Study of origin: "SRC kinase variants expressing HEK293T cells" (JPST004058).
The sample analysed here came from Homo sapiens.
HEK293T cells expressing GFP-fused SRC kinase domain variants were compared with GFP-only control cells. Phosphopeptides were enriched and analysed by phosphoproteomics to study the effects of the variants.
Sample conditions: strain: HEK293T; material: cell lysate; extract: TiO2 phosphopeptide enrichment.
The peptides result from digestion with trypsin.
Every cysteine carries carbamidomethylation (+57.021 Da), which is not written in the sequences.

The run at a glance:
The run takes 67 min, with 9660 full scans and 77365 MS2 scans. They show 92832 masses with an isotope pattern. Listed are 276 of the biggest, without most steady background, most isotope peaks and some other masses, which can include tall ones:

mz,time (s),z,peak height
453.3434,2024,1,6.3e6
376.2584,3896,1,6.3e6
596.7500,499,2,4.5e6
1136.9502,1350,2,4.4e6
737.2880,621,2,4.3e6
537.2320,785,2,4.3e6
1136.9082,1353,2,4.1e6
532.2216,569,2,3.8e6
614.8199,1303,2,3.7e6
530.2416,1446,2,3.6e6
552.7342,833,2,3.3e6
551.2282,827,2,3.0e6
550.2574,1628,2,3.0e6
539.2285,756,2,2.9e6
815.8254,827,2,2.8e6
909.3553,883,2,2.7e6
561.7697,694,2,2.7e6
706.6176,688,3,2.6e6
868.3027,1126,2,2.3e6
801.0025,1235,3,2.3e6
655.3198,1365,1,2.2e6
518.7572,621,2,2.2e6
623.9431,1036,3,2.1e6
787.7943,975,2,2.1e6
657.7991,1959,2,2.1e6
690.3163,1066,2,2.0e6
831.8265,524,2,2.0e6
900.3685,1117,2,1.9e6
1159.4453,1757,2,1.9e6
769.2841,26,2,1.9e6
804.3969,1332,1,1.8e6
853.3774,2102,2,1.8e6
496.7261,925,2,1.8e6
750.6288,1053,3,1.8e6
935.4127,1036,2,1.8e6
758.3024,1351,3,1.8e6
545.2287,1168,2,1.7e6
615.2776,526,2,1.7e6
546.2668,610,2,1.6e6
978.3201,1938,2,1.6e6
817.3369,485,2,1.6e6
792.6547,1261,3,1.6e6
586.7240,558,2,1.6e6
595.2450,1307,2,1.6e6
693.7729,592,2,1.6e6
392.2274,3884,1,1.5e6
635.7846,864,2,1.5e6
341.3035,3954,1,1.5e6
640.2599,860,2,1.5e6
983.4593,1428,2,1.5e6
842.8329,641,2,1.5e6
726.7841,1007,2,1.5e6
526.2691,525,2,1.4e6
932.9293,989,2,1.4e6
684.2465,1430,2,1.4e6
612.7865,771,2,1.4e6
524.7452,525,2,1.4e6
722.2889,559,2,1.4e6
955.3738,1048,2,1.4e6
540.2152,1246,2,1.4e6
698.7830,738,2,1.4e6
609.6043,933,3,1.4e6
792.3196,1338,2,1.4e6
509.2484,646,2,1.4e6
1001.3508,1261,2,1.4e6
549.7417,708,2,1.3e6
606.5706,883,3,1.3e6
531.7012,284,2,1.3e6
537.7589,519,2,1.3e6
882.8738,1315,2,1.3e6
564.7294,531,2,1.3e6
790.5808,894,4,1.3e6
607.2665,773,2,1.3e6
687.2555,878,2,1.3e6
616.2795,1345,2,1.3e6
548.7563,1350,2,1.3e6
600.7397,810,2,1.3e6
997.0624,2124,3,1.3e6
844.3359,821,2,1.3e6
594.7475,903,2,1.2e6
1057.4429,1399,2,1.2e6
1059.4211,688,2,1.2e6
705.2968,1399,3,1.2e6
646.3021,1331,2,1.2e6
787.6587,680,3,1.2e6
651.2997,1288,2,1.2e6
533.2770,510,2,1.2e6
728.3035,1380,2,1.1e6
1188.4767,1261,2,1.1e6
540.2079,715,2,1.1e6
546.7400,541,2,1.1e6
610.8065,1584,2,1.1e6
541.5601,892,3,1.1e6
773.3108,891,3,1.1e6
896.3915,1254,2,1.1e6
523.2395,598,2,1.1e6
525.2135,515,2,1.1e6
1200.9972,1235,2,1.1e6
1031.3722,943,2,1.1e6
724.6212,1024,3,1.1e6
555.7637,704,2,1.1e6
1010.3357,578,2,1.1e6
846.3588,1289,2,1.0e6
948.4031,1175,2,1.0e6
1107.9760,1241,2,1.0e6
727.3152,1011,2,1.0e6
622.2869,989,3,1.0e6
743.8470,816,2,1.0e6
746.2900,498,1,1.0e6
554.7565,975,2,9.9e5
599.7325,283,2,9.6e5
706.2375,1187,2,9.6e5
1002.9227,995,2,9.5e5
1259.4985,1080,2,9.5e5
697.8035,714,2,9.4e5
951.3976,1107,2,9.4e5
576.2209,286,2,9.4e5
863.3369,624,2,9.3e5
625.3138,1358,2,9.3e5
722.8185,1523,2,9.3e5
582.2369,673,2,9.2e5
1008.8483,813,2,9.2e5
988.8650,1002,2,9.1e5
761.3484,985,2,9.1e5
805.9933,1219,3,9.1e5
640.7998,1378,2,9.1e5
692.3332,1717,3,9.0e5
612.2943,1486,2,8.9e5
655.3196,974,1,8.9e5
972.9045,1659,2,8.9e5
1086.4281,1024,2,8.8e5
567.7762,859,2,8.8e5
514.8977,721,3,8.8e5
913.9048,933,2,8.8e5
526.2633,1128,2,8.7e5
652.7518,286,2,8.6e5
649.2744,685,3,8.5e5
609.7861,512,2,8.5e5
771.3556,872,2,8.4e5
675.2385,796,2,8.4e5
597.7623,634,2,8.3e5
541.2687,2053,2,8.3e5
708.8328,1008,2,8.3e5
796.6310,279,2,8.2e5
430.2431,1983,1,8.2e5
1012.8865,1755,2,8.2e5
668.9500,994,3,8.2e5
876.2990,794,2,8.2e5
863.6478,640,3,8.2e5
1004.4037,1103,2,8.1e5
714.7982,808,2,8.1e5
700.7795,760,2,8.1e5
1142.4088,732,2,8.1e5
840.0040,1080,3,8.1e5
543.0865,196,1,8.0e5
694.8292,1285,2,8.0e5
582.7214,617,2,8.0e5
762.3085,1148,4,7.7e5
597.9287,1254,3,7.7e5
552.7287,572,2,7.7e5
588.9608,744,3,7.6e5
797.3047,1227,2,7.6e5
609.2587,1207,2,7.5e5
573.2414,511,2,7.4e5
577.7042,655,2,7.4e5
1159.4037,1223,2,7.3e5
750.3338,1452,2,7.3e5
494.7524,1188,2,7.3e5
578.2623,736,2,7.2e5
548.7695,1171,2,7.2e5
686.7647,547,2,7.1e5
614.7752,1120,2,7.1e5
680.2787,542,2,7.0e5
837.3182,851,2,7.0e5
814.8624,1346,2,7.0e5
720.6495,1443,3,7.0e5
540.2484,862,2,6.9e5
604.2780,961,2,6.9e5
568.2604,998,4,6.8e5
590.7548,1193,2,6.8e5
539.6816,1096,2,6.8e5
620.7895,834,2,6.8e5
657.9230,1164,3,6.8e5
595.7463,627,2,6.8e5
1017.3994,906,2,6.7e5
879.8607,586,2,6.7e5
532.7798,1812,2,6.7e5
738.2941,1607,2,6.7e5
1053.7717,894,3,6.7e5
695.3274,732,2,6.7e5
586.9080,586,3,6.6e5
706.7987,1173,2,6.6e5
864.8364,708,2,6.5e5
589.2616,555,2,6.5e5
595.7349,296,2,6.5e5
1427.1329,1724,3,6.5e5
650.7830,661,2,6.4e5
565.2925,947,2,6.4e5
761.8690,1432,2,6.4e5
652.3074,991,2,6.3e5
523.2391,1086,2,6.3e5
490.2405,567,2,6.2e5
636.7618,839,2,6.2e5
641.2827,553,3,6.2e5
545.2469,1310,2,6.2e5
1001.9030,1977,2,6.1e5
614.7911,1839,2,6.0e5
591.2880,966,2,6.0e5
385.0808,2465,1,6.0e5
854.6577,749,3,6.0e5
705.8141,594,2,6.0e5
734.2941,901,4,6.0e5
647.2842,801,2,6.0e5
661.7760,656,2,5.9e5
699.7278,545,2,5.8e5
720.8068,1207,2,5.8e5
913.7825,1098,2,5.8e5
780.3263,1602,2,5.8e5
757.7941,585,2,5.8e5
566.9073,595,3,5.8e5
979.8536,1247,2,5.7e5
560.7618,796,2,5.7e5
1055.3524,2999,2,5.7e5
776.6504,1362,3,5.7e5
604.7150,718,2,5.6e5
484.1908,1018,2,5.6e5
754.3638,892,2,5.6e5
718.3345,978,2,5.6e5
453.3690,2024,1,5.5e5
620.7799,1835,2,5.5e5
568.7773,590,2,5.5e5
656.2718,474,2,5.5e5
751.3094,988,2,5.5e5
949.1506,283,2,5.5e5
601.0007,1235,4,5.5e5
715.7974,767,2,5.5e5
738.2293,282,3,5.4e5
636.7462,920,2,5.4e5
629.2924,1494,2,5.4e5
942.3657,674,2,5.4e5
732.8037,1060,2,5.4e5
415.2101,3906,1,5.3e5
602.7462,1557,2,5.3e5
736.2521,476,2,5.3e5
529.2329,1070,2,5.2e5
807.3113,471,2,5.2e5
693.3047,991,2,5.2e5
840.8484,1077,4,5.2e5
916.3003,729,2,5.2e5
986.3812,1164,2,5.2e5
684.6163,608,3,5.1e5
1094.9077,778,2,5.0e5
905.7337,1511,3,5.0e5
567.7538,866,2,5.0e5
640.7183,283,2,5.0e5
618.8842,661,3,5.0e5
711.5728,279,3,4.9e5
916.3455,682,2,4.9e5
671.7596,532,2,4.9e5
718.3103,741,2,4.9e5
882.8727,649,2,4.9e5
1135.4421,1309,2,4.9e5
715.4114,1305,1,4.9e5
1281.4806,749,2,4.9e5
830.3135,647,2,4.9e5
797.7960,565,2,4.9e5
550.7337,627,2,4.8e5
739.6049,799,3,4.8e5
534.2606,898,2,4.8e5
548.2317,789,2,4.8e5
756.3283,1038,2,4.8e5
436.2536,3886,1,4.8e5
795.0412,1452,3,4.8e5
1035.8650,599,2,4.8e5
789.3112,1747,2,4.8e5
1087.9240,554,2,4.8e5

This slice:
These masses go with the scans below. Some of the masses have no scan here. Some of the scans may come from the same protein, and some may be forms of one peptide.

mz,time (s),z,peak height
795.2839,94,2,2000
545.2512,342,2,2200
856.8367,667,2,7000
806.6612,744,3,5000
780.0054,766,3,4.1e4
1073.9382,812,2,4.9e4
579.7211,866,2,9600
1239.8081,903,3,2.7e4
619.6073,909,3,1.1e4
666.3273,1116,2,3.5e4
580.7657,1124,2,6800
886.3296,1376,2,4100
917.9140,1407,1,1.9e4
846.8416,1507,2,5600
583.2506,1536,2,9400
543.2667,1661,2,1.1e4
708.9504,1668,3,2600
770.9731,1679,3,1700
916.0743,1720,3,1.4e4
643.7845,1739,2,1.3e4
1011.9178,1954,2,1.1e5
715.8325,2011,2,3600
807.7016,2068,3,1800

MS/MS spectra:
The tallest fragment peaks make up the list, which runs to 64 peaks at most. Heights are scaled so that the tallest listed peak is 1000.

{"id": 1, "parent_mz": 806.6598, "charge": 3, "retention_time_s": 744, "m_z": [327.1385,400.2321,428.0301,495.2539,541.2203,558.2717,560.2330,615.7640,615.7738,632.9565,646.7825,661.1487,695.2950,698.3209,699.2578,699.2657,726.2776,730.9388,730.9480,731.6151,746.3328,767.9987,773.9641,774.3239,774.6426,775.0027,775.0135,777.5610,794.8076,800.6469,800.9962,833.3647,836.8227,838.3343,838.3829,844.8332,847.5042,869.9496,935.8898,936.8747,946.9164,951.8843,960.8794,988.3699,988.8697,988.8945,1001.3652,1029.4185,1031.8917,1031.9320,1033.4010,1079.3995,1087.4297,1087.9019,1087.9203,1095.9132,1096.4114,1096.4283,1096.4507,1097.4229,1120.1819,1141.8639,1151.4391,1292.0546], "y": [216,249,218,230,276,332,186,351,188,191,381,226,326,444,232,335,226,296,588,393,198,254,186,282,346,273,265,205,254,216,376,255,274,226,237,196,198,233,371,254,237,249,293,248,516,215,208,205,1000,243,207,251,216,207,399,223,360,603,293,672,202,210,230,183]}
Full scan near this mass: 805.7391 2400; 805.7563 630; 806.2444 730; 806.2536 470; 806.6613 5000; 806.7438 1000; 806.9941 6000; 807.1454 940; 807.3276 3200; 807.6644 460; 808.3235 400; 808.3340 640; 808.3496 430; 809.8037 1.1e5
Match: VQQSSESSTSS[Phospho]PSQHEAT[Phospho]PGAR
Confidence in the match: toss-up
Alternative assignments: VQQSSESSTSS[Phospho]PS[Phospho]QHEATPGAR (long shot); VQQSSESSTS[Phospho]SPSQHEAT[Phospho]PGAR (long shot)
Source protein: Zinc finger CCCH domain-containing protein 11A (ZC3H11A, O75152) (or a close relative), if the peptide is right
Fragment assignments, taking the likeliest candidate:
400.2321 y4
615.7640 y11^2
699.2657 y12^2
836.8227 y15^2
988.3699 y18^2
1031.8917 y19^2
1095.9132 y20^2
730.9480 y20^3
746.3328 b7
833.3647 b8
1029.4185 y9-NH3
1151.4391 y21-NH3^2
960.8794 b18-H3PO4^2
1001.3652 b18-NH3^2
988.8697 y18^2 M+1
1096.4114 y20^2 M+1

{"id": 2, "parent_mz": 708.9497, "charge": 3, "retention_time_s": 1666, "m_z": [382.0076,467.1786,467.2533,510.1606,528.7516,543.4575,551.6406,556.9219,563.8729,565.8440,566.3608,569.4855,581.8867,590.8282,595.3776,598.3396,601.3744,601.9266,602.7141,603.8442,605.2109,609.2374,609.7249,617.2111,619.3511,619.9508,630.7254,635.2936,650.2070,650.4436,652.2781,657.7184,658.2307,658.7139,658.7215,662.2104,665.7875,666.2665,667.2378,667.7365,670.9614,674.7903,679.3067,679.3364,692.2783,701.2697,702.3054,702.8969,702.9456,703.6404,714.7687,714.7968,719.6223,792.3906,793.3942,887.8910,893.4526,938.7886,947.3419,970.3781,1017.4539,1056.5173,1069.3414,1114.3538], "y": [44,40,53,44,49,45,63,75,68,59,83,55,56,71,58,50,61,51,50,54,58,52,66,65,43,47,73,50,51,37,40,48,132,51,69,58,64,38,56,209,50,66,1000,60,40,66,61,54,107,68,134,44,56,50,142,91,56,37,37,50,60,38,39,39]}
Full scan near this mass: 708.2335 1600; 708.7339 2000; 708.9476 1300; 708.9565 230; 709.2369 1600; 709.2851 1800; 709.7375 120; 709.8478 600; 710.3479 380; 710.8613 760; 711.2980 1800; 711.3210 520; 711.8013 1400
Match: no peptide assigned

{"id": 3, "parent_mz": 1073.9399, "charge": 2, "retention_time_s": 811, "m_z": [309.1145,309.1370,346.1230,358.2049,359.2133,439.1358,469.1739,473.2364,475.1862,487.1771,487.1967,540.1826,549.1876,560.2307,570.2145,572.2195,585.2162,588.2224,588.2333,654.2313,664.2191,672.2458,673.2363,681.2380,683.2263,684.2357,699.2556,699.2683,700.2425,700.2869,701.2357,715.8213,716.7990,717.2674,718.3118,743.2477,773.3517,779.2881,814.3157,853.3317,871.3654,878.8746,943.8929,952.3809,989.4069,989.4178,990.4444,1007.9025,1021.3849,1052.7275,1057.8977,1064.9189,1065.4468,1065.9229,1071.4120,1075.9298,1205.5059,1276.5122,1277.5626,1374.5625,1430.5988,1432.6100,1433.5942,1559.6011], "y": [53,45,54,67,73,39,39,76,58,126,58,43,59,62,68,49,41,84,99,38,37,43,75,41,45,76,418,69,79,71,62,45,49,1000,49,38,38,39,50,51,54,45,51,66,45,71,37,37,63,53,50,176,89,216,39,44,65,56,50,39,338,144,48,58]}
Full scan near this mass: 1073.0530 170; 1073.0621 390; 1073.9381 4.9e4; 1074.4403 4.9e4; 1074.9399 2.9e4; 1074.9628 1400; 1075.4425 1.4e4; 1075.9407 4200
Match: NEENTEPGAESSENADDPNK
Confidence in the match: near certain
Alternative assignments: none
Source protein: Matrin-3 (MATR3, P43243)
Fragment assignments:
358.2049 y3
473.2364 y4
773.3517 y7
989.4178 y9
1205.5059 y11
1276.5122 y12
1430.5988 y14
952.3809 y18^2
487.1771 b4
588.2224 b5
717.2674 b6
814.3157 b7
1071.4120 b10
1559.6011 b15
878.8746 y17-H2O^2
943.8929 y18-NH3^2
1007.9025 y19-H2O^2
469.1739 b4-H2O
570.2145 b5-H2O
699.2556 b6-H2O
700.2425 b6-NH3
853.3317 b8-H2O
560.2307 a5
1064.9189 prec-H2O^2

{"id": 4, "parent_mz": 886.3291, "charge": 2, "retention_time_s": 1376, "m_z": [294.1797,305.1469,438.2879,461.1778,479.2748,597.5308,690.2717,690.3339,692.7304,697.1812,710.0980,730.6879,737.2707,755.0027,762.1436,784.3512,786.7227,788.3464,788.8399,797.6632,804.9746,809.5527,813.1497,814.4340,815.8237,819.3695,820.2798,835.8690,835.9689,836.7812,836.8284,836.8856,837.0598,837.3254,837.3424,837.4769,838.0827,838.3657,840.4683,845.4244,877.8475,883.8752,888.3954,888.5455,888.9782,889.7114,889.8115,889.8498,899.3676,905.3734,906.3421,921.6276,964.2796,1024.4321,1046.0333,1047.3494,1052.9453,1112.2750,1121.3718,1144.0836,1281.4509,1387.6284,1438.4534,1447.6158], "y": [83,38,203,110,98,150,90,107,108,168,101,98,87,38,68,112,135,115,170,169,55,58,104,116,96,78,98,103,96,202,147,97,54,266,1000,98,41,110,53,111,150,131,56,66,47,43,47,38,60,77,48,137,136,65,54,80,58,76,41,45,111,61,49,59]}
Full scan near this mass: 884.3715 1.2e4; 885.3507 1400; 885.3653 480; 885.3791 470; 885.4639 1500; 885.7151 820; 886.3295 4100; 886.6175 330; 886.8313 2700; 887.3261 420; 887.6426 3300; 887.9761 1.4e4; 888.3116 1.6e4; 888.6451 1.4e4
Match: RIVS[Phospho]DGEDEDDS[Phospho]FK
Confidence in the match: very likely
Alternative assignments: none
Source protein: DNA excision repair protein ERCC-6-like (ERCC6L, Q2NKX8)
Fragment assignments:
294.1797 y2
461.1778 y3
820.2798 y6
1121.3718 y9
837.3424 b7
837.3254 y7-H3PO4
438.2879 b4-H3PO4

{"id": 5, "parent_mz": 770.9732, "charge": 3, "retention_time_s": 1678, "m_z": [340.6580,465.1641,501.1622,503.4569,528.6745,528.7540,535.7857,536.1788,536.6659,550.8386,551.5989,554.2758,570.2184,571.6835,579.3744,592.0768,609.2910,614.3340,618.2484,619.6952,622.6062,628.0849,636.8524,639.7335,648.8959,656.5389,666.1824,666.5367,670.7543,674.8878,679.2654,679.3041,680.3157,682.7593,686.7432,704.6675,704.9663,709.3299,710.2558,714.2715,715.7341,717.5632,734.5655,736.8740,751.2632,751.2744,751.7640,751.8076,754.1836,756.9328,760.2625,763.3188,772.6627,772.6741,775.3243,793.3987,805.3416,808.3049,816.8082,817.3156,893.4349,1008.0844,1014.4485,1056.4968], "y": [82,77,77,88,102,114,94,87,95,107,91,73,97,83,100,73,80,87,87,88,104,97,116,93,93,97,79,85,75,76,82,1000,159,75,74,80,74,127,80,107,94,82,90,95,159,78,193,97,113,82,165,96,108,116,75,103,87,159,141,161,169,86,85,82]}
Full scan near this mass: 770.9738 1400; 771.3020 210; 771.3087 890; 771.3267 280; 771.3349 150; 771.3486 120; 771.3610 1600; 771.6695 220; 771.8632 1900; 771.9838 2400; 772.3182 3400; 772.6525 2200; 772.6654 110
Match: ADGQS[Phospho]DENKDDYTIPDEYR
Confidence in the match: toss-up
Alternative assignments: ADGQSDENKDDY[Phospho]TIPDEYR (long shot)
Source protein: Matrin-3 (MATR3, P43243), if the peptide is right
Fragment assignments, taking the likeliest candidate:
679.3041 y5
893.4349 y7
1056.4968 y8
528.7540 y8^2
760.2625 b13^2
816.8082 b14^2
619.6952 b11-NH3^2
751.2632 b13-H2O^2
751.7640 b13-H2O^2 M+1
817.3156 b14^2 M+1

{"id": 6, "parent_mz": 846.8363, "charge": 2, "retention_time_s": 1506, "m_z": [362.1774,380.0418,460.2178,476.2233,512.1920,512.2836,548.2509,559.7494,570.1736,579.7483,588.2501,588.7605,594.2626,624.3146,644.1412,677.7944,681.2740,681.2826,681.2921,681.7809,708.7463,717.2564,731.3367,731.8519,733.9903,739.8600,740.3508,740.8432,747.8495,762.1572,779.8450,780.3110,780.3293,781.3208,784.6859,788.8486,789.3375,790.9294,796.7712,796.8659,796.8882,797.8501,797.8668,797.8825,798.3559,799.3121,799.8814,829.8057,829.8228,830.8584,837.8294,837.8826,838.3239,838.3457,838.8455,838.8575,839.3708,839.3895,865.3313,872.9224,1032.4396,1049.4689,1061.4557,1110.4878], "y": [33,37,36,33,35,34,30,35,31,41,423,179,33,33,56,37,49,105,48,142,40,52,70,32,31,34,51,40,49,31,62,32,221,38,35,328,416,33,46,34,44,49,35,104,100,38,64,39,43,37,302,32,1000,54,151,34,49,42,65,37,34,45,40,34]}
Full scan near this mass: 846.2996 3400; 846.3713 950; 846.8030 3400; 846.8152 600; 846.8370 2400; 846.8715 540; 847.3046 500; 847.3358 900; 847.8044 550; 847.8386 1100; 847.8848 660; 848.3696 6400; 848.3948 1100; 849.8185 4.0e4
Match: QNFSS[Phospho]QS[Phospho]LEHVEK
Confidence in the match: likely
Alternative assignments: QNFS[Phospho]SQS[Phospho]LEHVEK (long shot)
Source protein: DNA excision repair protein ERCC-6-like (ERCC6L, Q2NKX8)
Fragment assignments, taking the likeliest candidate:
512.2836 y4
1049.4689 y8
1032.4396 y8-NH3
559.7494 y9-H3PO4^2
362.1774 a3
797.8501 prec-H3PO4^2
837.8294 prec-H2O^2
838.3239 prec-NH3^2

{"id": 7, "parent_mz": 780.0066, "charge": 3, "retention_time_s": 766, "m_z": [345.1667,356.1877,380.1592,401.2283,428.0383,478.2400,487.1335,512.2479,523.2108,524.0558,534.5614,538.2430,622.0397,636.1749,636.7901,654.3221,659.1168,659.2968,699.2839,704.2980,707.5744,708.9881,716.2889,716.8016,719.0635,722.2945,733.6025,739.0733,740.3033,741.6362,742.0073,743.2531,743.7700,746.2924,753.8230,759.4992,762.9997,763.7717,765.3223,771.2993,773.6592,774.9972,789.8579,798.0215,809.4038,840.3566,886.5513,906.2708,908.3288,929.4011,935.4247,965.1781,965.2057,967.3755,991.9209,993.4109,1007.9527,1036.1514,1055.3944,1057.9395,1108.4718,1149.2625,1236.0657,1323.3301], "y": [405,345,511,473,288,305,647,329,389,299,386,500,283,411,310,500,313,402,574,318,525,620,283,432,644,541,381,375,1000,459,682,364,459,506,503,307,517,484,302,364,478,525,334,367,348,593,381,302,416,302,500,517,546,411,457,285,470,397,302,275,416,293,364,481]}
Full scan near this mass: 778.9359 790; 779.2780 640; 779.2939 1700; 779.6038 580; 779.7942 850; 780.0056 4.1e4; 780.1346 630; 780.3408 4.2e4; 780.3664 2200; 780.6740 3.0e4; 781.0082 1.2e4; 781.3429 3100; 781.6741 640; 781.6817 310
Match: VQQSSESSTSSPSQHEAT[Phospho]PGAR
Confidence in the match: toss-up
Alternative assignments: VQQSSESSTSS[Phospho]PSQHEATPGAR (long shot)
Source protein: Zinc finger CCCH domain-containing protein 11A (ZC3H11A, O75152) (or a close relative), if the peptide is right
Fragment assignments, taking the likeliest candidate:
840.3566 y16^2
991.9209 y19^2
356.1877 b3
659.2968 b6
1108.4718 b11
512.2479 b5-H2O

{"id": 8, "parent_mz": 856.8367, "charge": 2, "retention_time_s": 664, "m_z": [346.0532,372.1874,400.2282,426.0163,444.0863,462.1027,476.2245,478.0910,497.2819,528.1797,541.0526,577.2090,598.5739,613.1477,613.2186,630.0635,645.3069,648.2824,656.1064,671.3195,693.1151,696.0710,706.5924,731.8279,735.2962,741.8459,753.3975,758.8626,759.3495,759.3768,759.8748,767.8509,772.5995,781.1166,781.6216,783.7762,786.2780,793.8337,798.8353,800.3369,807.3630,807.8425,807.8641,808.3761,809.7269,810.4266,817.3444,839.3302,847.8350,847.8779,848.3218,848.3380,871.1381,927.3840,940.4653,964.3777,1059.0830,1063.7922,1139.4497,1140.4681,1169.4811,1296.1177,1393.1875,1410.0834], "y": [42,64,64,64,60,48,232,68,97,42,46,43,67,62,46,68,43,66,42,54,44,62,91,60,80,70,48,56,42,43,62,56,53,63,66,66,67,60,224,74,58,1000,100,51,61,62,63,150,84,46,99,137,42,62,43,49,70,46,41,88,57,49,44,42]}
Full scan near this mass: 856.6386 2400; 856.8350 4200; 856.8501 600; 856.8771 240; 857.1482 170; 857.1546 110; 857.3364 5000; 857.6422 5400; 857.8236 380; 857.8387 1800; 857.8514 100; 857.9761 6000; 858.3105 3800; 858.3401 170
Match: RSYS[Phospho]PDGKES[Phospho]PSDK
Confidence in the match: toss-up
Alternative assignments: RSYS[Phospho]PDGKESPS[Phospho]DK (long shot); RS[Phospho]YSPDGKES[Phospho]PSDK (long shot)
Source protein: Matrin-3 (MATR3, P43243)
Fragment assignments, taking the likeliest candidate:
613.2186 y5
927.3840 y8
1139.4497 y10
786.2780 b6
783.7762 b13^2
476.2245 b4-H3PO4
807.8425 prec-H3PO4^2
848.3218 prec-NH3^2

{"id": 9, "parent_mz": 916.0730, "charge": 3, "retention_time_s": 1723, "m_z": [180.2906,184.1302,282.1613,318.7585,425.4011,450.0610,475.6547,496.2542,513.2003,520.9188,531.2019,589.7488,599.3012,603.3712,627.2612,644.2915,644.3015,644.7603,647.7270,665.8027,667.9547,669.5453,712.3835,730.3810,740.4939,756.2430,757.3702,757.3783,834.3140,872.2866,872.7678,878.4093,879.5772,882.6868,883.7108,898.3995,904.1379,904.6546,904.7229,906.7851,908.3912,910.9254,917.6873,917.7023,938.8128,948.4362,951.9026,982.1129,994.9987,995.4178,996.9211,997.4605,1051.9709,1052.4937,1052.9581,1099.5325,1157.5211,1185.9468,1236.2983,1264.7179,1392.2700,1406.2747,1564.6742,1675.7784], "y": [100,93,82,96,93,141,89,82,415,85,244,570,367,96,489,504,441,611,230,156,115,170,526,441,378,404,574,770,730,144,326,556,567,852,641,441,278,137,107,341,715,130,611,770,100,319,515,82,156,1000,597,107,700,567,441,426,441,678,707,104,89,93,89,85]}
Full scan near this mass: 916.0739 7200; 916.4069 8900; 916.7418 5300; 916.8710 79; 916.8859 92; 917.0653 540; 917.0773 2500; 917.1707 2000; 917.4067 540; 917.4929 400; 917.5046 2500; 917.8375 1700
Match: ASEENLLSSSSVPSADRDSS[Phospho]PTTNSK
Confidence in the match: long shot
Alternative assignments: ASEENLLSSSSVPSADRDSSPTTNS[Phospho]K (long shot); ASEENLLSSSSVPS[Phospho]ADRDSSPTTNSK (long shot); ASEENLLSSSSVPSADRDS[Phospho]SPTTNSK (long shot)
Source protein: Eukaryotic translation initiation factor 4E transporter (EIF4ENIF1, Q9NRA8), if the peptide is right
Fragment assignments, taking the likeliest candidate:
908.3912 y17^2
951.9026 y18^2
995.4178 y19^2
1051.9709 y20^2
531.2019 b5
644.2915 b6
757.3702 b7
513.2003 b5-H2O
627.2612 b6-NH3

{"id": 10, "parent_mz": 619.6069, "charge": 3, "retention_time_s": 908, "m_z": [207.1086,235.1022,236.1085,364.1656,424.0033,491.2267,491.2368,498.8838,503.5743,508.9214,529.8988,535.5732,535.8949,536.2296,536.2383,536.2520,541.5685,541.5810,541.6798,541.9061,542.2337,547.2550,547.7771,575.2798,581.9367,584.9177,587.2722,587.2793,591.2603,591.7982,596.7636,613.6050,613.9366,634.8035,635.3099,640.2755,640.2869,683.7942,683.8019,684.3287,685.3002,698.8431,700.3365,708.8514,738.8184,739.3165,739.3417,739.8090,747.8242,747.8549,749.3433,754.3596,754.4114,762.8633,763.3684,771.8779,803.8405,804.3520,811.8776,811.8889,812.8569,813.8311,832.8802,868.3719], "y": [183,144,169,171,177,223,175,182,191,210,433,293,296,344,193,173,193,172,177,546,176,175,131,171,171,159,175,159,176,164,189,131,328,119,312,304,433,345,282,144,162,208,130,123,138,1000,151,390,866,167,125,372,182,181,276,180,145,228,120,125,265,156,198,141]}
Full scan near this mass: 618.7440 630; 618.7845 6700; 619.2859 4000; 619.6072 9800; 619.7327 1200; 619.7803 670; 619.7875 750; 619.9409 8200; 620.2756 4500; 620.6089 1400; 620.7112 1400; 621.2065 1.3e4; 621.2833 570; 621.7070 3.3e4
Match: SFQQSSLSRDS[Phospho]QGHGR
Confidence in the match: toss-up
Alternative assignments: SFQQSSLS[Phospho]RDSQGHGR (long shot)
Source protein: Matrin-3 (MATR3, P43243)
Fragment assignments, taking the likeliest candidate:
596.7636 y10^2
640.2755 y11^2
683.7942 y12^2
747.8242 y13^2
498.8838 y13^3
541.5685 y14^3
491.2267 b4
491.2368 y9-H3PO4^2
547.7771 y10-H3PO4^2
634.8035 y12-H3PO4^2
738.8184 y13-H2O^2
739.3165 y13-NH3^2
762.8633 y14-H3PO4^2
613.6050 prec-H2O^3
763.3684 y14-H3PO4^2 M+1

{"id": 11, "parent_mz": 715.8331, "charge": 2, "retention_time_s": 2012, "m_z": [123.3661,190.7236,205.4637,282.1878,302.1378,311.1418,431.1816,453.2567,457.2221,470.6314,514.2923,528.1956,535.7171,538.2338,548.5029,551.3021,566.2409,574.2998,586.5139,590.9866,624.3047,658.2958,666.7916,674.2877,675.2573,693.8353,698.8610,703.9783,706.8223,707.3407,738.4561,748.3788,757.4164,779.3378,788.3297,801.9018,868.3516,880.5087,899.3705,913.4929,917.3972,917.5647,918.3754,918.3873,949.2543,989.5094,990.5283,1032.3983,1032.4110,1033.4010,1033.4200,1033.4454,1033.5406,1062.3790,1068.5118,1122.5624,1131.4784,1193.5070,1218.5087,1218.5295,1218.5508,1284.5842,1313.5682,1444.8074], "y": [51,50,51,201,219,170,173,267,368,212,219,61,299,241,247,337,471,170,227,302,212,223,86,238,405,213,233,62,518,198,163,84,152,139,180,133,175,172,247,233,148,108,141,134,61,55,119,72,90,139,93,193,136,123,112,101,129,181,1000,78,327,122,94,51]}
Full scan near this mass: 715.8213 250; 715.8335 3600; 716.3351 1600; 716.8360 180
Match: VISVDELEY[Phospho]RQ
Confidence in the match: near certain
Alternative assignments: none
Source protein: Eukaryotic translation initiation factor 4E transporter (EIF4ENIF1, Q9NRA8)
Fragment assignments:
675.2573 y4
788.3297 y5
1032.3983 y7
1131.4784 y8
566.2409 y8^2
1218.5087 y9
514.2923 b5
1284.5842 b10
528.1956 y3-H2O
899.3705 y6-H2O
1313.5682 y10-H2O
706.8223 prec-H2O^2
302.1378 int SVD
431.1816 int SVDE

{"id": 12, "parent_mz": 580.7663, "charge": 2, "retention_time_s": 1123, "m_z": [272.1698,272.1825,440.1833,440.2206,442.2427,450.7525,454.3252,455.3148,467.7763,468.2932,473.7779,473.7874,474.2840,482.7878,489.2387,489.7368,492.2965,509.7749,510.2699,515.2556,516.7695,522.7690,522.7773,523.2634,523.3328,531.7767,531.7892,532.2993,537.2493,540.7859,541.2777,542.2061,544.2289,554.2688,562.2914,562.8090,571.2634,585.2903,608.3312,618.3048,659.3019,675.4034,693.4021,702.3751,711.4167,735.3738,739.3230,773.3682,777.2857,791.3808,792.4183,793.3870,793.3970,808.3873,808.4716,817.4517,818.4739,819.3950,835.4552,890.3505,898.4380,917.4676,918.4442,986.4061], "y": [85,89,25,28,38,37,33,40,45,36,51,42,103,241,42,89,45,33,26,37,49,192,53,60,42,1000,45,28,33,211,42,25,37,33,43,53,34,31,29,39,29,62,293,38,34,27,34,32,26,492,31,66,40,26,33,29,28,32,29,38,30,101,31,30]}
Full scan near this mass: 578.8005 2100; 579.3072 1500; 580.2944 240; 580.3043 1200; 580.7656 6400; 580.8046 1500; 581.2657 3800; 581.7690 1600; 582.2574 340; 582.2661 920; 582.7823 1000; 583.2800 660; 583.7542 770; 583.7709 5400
Match: LARLS[Phospho]ST[Phospho]PR
Confidence in the match: toss-up
Alternative assignments: LARLS[Phospho]S[Phospho]TPR (long shot)
Source protein: Protein FAM83D (FAM83D, Q9H4H8), if the peptide is right
Fragment assignments, taking the likeliest candidate:
272.1698 y2
986.4061 b8
442.2427 y4-H3PO4
523.3328 b5-H3PO4
791.3808 b7-H3PO4
531.7767 prec-H3PO4^2

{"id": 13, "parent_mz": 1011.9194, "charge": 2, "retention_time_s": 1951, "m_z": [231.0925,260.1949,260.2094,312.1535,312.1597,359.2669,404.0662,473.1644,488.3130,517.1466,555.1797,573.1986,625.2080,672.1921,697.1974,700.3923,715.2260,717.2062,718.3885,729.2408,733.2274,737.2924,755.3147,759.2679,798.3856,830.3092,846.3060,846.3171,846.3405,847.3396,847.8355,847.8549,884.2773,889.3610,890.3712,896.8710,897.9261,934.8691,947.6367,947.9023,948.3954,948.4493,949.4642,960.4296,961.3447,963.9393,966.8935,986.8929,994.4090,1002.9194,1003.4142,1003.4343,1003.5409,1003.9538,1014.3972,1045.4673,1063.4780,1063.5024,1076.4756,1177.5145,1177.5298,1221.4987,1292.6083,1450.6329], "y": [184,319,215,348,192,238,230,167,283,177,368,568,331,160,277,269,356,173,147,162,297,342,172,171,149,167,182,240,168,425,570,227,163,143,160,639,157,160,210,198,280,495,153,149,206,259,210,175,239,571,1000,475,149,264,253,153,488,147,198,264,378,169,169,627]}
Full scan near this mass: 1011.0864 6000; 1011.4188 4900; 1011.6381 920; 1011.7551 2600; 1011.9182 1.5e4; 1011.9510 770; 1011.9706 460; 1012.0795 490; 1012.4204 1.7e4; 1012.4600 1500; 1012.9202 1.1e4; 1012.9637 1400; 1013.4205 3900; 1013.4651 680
Match: ETVY[Phospho]CLNDDDETEVLK
Confidence in the match: near certain
Alternative assignments: none
Source protein: X-ray repair cross-complementing protein 5 (XRCC5, P13010)
Fragment assignments:
260.1949 y2
359.2669 y3
488.3130 y4
718.3885 y6
948.4493 y8
1063.4780 y9
1177.5145 y10
1450.6329 y12
847.3396 y13^2
896.8710 y14^2
573.1986 b4
733.2274 b5
846.3060 b6
700.3923 y6-H2O
1045.4673 y9-H2O
312.1535 b3-H2O
555.1797 b4-H2O
715.2260 b5-H2O
1002.9194 prec-H2O^2
1003.4142 prec-NH3^2
404.0662 int Y[Phospho]C
847.8355 y13^2 M+1

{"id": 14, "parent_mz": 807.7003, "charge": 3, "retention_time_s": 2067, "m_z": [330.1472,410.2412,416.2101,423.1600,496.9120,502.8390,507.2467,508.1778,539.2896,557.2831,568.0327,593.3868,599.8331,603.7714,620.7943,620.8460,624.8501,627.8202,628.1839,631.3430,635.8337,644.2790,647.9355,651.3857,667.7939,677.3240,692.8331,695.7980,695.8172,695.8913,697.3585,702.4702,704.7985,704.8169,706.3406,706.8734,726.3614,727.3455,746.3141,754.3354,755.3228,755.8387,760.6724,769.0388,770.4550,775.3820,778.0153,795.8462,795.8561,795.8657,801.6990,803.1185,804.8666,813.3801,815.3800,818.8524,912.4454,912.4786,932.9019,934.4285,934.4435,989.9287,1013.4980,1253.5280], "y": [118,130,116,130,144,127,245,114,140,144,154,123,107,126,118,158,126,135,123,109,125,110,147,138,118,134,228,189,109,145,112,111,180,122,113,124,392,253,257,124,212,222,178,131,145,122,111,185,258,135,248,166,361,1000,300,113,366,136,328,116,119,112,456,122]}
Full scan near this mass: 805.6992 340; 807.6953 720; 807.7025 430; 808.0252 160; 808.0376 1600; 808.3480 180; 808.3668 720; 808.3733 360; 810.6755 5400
Match: AATEALGEKS[Phospho]PDSATVSGYDIMK
Confidence in the match: toss-up
Alternative assignments: AATEALGEKSPDS[Phospho]ATVSGYDIMK (long shot)
Source protein: Myosin phosphatase Rho-interacting protein (MPRIP, Q6WCQ1), if the peptide is right
Fragment assignments, taking the likeliest candidate:
726.3614 y6
813.3801 y7
912.4454 y8
1013.4980 y9
507.2467 y9^2
932.9019 y17^2
557.2831 b6
704.7985 b14^2
755.3228 b15^2
804.8666 b16^2
539.2896 b6-H2O
695.7980 b14-H2O^2
706.3406 b15-H3PO4^2
746.3141 b15-H2O^2
795.8561 b16-H2O^2
801.6990 prec-H2O^3
508.1778 int KS[Phospho]PD

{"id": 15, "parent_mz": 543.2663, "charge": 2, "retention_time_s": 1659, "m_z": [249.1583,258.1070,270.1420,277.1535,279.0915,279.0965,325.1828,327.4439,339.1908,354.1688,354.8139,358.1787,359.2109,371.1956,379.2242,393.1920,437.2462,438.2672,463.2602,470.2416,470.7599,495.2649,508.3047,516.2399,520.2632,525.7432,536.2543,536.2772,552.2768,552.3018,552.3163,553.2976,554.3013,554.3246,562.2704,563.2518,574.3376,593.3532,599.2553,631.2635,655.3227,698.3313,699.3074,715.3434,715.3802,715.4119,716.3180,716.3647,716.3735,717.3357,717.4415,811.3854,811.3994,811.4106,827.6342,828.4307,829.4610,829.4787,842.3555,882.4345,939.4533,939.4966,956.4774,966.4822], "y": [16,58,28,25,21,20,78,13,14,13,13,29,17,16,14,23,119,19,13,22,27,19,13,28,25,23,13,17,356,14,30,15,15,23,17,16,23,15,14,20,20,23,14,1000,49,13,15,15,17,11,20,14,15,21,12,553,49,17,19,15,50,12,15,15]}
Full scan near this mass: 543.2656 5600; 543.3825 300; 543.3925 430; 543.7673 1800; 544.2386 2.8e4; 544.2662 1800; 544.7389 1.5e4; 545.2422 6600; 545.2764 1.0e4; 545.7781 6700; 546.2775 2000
Match: EQIYDVYR
Confidence in the match: near certain
Alternative assignments: none
Source protein: Eukaryotic initiation factor 4A-III (EIF4A3, P38919)
Fragment assignments:
437.2462 y3
552.2768 y4
715.3434 y5
358.1787 y5^2
828.4307 y6
956.4774 y7
258.1070 b2
371.1956 b3
811.3994 y6-NH3
939.4533 y7-NH3
354.1688 b3-NH3
516.2399 b4-H2O
631.2635 b5-H2O
249.1583 int IY-CO
277.1535 int IY
279.0965 int YD

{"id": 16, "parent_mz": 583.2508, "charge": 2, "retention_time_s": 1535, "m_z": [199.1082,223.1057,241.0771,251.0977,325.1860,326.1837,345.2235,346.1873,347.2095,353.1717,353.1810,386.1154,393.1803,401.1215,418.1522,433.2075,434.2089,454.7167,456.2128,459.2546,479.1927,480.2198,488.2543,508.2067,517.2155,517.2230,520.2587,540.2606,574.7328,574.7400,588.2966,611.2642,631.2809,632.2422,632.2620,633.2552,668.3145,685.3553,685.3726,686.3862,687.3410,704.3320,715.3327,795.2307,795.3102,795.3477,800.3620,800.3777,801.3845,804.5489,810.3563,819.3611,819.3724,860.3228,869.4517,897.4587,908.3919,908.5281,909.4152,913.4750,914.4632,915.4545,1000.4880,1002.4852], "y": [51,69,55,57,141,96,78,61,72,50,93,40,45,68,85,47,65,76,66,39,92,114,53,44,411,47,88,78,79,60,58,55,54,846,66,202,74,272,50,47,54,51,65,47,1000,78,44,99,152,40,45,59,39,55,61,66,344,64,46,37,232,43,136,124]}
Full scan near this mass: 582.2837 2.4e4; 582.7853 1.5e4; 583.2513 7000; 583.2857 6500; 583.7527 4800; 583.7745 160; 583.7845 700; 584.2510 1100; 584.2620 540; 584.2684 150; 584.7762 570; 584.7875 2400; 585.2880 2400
Compared with scan 15, the neutral mass is about 79.97 Da heavier. Moved by the same mass: scan 15's y3 to 517.2155, y4 to 632.2422, y5 to 795.3102, y6 to 908.3919.
Match: EQIYDVY[Phospho]R
Confidence in the match: near certain
Alternative assignments: none
Source protein: Eukaryotic initiation factor 4A-III (EIF4A3, P38919)
Fragment assignments:
418.1522 y2
517.2155 y3
632.2422 y4
795.3102 y5
908.3919 y6
401.1215 y2-NH3
241.0771 b2-NH3
353.1810 b3-H2O
517.2230 b4-NH3
631.2809 b5-H2O
632.2620 b5-NH3
574.7400 prec-NH3^2
Probably mixed in: YSLDPENPTK [z=2] - y4 459.2546, y5 588.2966, y6 685.3553, y7 800.3777

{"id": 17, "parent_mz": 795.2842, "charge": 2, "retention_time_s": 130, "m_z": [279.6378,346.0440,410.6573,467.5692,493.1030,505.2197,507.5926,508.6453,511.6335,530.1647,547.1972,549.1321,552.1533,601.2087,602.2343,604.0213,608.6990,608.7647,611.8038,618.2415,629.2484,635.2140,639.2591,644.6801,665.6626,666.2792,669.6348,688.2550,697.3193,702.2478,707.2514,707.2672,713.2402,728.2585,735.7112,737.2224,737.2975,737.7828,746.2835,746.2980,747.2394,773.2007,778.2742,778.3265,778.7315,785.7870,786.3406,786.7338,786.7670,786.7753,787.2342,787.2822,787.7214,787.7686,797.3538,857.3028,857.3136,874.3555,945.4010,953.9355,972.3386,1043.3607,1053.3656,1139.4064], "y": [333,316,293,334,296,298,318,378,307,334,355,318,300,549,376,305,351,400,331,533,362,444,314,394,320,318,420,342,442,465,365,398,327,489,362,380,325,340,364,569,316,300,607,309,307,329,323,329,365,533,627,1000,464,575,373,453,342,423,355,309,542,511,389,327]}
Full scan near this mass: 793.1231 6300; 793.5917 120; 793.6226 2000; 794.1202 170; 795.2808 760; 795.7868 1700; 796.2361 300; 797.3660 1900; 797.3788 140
Match: DTSENADGQS[Phospho]DENK
Confidence in the match: very likely
Alternative assignments: none
Source protein: Matrin-3 (MATR3, P43243)
Fragment assignments:
505.2197 y4
857.3028 y7
972.3386 y8
1043.3607 y9
737.7828 y13^2
547.1972 b5
618.2415 b6
874.3555 y8-H3PO4
945.4010 y9-H3PO4
1139.4064 y10-H2O
635.2140 y11-NH3^2
530.1647 b5-NH3
601.2087 b6-NH3
746.2980 prec-H3PO4^2
786.7670 prec-NH3^2

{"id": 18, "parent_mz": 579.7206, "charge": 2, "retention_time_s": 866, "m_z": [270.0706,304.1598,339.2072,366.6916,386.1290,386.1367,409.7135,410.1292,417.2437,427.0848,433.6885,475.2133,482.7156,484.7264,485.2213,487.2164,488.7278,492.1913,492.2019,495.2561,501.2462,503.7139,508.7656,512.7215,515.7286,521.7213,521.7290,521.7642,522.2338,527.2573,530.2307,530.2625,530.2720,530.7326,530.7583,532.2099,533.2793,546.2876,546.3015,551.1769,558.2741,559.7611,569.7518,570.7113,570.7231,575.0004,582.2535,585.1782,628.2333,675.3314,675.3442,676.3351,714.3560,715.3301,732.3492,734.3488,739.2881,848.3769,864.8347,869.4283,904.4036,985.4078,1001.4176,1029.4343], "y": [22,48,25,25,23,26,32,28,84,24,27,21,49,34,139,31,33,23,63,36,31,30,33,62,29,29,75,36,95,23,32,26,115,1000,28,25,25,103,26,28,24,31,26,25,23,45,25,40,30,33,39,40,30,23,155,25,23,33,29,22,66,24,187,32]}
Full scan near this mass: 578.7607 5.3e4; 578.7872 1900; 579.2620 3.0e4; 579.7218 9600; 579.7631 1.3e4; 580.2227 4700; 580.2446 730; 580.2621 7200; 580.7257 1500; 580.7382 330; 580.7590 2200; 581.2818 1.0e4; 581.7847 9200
Match: SS[Phospho]GDGEELER
Confidence in the match: likely
Alternative assignments: S[Phospho]SGDGEELER (long shot)
Source protein: UDP-sugar transporter protein SLC35A5 (SLC35A5, Q9BS91)
Fragment assignments, taking the likeliest candidate:
304.1598 y2
417.2437 y3
546.2876 y4
675.3314 y5
732.3492 y6
904.4036 y8
427.0848 b4
715.3301 y6-NH3
487.2164 y9-H3PO4^2
386.1290 b5-H3PO4
530.7326 prec-H3PO4^2
570.7113 prec-H2O^2

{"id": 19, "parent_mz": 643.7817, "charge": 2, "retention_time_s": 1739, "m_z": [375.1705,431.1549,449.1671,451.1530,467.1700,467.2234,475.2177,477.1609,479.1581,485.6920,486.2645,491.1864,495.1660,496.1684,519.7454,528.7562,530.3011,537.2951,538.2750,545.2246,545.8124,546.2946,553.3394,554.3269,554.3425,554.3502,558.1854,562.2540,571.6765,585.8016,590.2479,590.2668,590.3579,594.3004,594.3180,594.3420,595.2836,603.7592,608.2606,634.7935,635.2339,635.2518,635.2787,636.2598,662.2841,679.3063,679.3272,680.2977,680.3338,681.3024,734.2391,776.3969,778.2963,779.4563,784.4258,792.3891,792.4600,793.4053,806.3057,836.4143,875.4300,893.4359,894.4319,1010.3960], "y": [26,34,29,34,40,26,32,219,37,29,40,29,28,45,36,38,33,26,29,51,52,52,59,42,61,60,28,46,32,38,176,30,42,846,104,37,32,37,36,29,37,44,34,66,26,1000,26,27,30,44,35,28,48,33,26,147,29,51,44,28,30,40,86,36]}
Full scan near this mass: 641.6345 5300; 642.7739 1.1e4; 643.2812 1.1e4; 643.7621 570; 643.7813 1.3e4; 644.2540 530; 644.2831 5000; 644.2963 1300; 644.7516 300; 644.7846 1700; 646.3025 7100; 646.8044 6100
Match: DDYTIPDEYR
Confidence in the match: near certain
Alternative assignments: none
Source protein: Matrin-3 (MATR3, P43243)
Fragment assignments:
467.2234 y3
679.3063 y5
792.3891 y6
893.4359 y7
528.7562 y8^2
495.1660 b4
608.2606 b5
662.2841 y5-NH3
875.4300 y7-H2O
519.7454 y8-H2O^2
477.1609 b4-H2O
590.2479 b5-H2O
635.2787 prec-NH3^2

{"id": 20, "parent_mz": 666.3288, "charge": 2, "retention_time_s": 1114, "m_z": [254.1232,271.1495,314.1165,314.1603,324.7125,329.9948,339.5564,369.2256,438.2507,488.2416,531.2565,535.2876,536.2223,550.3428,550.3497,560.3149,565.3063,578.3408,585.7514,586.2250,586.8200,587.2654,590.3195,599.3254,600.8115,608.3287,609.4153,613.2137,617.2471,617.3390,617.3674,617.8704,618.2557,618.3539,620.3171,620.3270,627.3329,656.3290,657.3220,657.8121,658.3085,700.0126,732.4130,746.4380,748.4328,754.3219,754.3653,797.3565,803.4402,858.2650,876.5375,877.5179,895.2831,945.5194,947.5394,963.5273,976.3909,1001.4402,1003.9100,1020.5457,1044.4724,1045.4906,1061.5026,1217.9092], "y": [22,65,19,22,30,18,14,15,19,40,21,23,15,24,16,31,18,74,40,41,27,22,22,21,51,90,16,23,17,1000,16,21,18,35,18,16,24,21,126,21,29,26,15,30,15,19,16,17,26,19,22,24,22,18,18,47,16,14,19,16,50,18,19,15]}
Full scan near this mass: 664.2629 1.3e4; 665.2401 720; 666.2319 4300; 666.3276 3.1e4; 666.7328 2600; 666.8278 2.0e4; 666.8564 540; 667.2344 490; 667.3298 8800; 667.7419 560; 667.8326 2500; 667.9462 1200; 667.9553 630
Match: NRPPLPAGTNS[Phospho]K
Confidence in the match: likely
Alternative assignments: NRPPLPAGT[Phospho]NSK (long shot)
Source protein: Lamina-associated polypeptide 2, isoform alpha (TMPO, P42166)
Fragment assignments, taking the likeliest candidate:
314.1165 y2
586.2250 y5
754.3219 y7
1061.5026 y10
531.2565 y10^2
271.1495 b2
578.3408 b5
746.4380 b7
803.4402 b8
488.2416 y5-H3PO4
656.3290 y7-H3PO4
963.5273 y10-H3PO4
1044.4724 y10-NH3
560.3149 y11-H3PO4^2
254.1232 b2-NH3
550.3497 a5
617.3390 prec-H3PO4^2
657.3220 prec-H2O^2
657.8121 prec-NH3^2
658.3085 prec-NH3^2 M+1

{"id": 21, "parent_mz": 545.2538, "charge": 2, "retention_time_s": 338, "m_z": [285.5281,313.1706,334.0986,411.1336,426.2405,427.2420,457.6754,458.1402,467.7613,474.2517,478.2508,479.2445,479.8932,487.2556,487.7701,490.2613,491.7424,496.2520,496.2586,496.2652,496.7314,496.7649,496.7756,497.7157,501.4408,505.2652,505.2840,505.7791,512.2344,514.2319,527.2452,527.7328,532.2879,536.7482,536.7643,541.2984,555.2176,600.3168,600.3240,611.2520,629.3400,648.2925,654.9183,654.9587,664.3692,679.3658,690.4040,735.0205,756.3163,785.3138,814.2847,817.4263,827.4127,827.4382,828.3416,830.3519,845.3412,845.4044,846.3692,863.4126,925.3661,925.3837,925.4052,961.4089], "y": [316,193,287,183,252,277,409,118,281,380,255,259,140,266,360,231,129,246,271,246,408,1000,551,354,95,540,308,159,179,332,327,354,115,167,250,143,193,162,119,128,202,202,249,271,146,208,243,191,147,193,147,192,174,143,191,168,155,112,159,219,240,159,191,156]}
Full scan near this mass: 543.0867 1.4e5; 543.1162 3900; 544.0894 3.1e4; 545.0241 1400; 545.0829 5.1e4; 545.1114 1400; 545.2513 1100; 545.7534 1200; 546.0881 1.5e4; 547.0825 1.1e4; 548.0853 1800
Match: SRS[Phospho]LSSSGTK
Confidence in the match: toss-up
Alternative assignments: S[Phospho]RSLSSSGTK (long shot); SRSLS[Phospho]SSGTK (long shot)
Source protein: Eukaryotic translation initiation factor 2-alpha kinase 3 (EIF2AK3, Q9NZJ5)
Fragment assignments, taking the likeliest candidate:
479.2445 y5
679.3658 y7
846.3692 y8
411.1336 b3
611.2520 b5
785.3138 b7
828.3416 y8-H2O
426.2405 b4-H3PO4
600.3168 b6-H3PO4
845.4044 b9-H3PO4
925.3837 b9-H2O
496.2652 prec-H3PO4^2

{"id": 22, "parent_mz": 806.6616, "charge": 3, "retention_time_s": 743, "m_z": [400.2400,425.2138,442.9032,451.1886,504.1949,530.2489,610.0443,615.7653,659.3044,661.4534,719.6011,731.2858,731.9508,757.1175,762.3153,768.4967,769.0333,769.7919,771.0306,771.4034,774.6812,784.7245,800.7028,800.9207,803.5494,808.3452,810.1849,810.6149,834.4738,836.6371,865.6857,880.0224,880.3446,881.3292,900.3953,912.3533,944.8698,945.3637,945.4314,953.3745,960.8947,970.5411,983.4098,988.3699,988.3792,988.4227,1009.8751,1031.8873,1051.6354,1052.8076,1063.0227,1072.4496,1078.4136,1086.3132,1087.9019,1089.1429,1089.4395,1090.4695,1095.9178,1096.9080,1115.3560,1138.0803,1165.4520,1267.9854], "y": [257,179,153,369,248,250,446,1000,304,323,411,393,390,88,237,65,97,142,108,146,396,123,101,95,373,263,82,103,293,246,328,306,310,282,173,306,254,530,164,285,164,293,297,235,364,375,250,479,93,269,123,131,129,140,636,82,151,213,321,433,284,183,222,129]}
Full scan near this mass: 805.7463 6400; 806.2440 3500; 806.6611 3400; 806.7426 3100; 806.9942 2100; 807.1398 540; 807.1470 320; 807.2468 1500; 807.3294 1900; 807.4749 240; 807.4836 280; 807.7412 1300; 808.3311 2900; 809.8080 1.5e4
Match: VQQSSESSTSS[Phospho]PSQHEAT[Phospho]PGAR
Confidence in the match: long shot
Alternative assignments: VQQSSESSTS[Phospho]SPSQHEAT[Phospho]PGAR (long shot); VQQSSESSTSS[Phospho]PS[Phospho]QHEATPGAR (long shot); VQQSSESS[Phospho]TSSPSQHEAT[Phospho]PGAR (long shot)
Source protein: Zinc finger CCCH domain-containing protein 11A (ZC3H11A, O75152) (or a close relative), if the peptide is right
Fragment assignments, taking the likeliest candidate:
615.7653 y11^2
880.3446 y16^2
944.8698 y17^2
988.3792 y18^2
1031.8873 y19^2
1095.9178 y20^2
530.2489 b5
659.3044 b6
1009.8751 b18^2
451.1886 y8-NH3^2
425.2138 b4-H2O
1090.4695 b11-H3PO4
960.8947 b18-H3PO4^2
1078.4136 b20-NH3^2
945.3637 y17^2 M+1

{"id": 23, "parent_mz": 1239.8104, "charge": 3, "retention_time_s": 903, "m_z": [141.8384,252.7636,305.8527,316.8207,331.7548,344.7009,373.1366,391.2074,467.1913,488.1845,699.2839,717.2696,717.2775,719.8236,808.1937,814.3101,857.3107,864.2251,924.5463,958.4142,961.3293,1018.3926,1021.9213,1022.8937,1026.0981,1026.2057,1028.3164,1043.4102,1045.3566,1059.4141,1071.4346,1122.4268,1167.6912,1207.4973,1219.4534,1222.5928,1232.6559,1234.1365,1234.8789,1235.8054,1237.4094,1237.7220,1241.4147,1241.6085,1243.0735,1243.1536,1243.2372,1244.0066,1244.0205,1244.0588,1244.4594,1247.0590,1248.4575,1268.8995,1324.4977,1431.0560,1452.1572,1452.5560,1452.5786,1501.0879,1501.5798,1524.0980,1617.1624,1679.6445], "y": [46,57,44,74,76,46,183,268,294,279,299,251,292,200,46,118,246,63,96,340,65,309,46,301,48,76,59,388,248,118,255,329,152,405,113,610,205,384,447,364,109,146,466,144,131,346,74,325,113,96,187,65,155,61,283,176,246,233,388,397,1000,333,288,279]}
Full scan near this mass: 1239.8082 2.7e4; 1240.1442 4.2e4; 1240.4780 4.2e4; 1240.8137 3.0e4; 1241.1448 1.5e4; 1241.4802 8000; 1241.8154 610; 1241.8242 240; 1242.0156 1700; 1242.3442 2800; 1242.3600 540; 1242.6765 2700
Against scan 3, the neutral mass is about 1570.54 Da heavier. Recurring here: that scan's b6, b7 and b10.
Match: NEENTEPGAESSENADDPNKDTSENADGQS[Phospho]DENK
Confidence in the match: toss-up
Alternative assignments: none
Source protein: Matrin-3 (MATR3, P43243), if the peptide is right
Fragment assignments:
857.3107 y7
1452.5560 y27^2
1501.0879 y28^2
373.1366 b3
717.2696 b6
814.3101 b7
1071.4346 b10
1122.4268 b21^2
1431.0560 b27^2
1059.4141 y10-H3PO4
1207.4973 b23-H2O^2
1234.1365 prec-NH3^3
1501.5798 y28^2 M+1

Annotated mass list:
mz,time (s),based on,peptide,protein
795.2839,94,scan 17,DTSENADGQS[Phospho]DENK,MATR3
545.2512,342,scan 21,SRS[Phospho]LSSSGTK (site uncertain),EIF2AK3
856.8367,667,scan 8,RSYS[Phospho]PDGKES[Phospho]PSDK (site uncertain),MATR3
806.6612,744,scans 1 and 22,VQQSSESSTSS[Phospho]PSQHEAT[Phospho]PGAR (uncertain),"ZC3H11A (or a close relative), if the peptide is right"
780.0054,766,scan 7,VQQSSESSTSSPSQHEAT[Phospho]PGAR (only a guess),"ZC3H11A (or a close relative), if the peptide is right"
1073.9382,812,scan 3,NEENTEPGAESSENADDPNK,MATR3
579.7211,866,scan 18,SS[Phospho]GDGEELER (site uncertain),SLC35A5
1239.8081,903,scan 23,NEENTEPGAESSENADDPNKDTSENADGQS[Phospho]DENK (uncertain),"MATR3, if the peptide is right"
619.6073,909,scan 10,SFQQSSLSRDS[Phospho]QGHGR (site uncertain),MATR3
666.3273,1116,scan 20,NRPPLPAGTNS[Phospho]K (site uncertain),TMPO
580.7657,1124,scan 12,LARLS[Phospho]ST[Phospho]PR (only a guess),"FAM83D, if the peptide is right"
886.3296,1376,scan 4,RIVS[Phospho]DGEDEDDS[Phospho]FK,ERCC6L
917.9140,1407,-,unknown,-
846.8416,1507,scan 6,QNFSS[Phospho]QS[Phospho]LEHVEK (site uncertain),ERCC6L
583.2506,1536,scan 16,EQIYDVY[Phospho]R,EIF4A3
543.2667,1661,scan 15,EQIYDVYR,EIF4A3
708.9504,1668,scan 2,unknown,-
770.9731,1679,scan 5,ADGQS[Phospho]DENKDDYTIPDEYR (only a guess),"MATR3, if the peptide is right"
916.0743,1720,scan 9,ASEENLLSSSSVPSADRDSS[Phospho]PTTNSK (only a guess),"EIF4ENIF1, if the peptide is right"
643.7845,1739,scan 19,DDYTIPDEYR,MATR3
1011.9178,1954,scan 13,ETVY[Phospho]CLNDDDETEVLK,XRCC5
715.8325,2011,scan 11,VISVDELEY[Phospho]RQ,EIF4ENIF1
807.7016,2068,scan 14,AATEALGEKS[Phospho]PDSATVSGYDIMK (uncertain),"MPRIP, if the peptide is right"

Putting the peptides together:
- Scans 3, 8, 10, 17 and 19: 5 peptides of Matrin-3 (MATR3, P43243). These scans cover residues 4-19, 595-608 and 737-780 of its 847 residues. Scans 5 and 23 may belong here too.
- Scans 4 and 6: 2 peptides of DNA excision repair protein ERCC-6-like (ERCC6L, Q2NKX8). These scans cover residues 965-977 and 1025-1038 of its 1250 residues.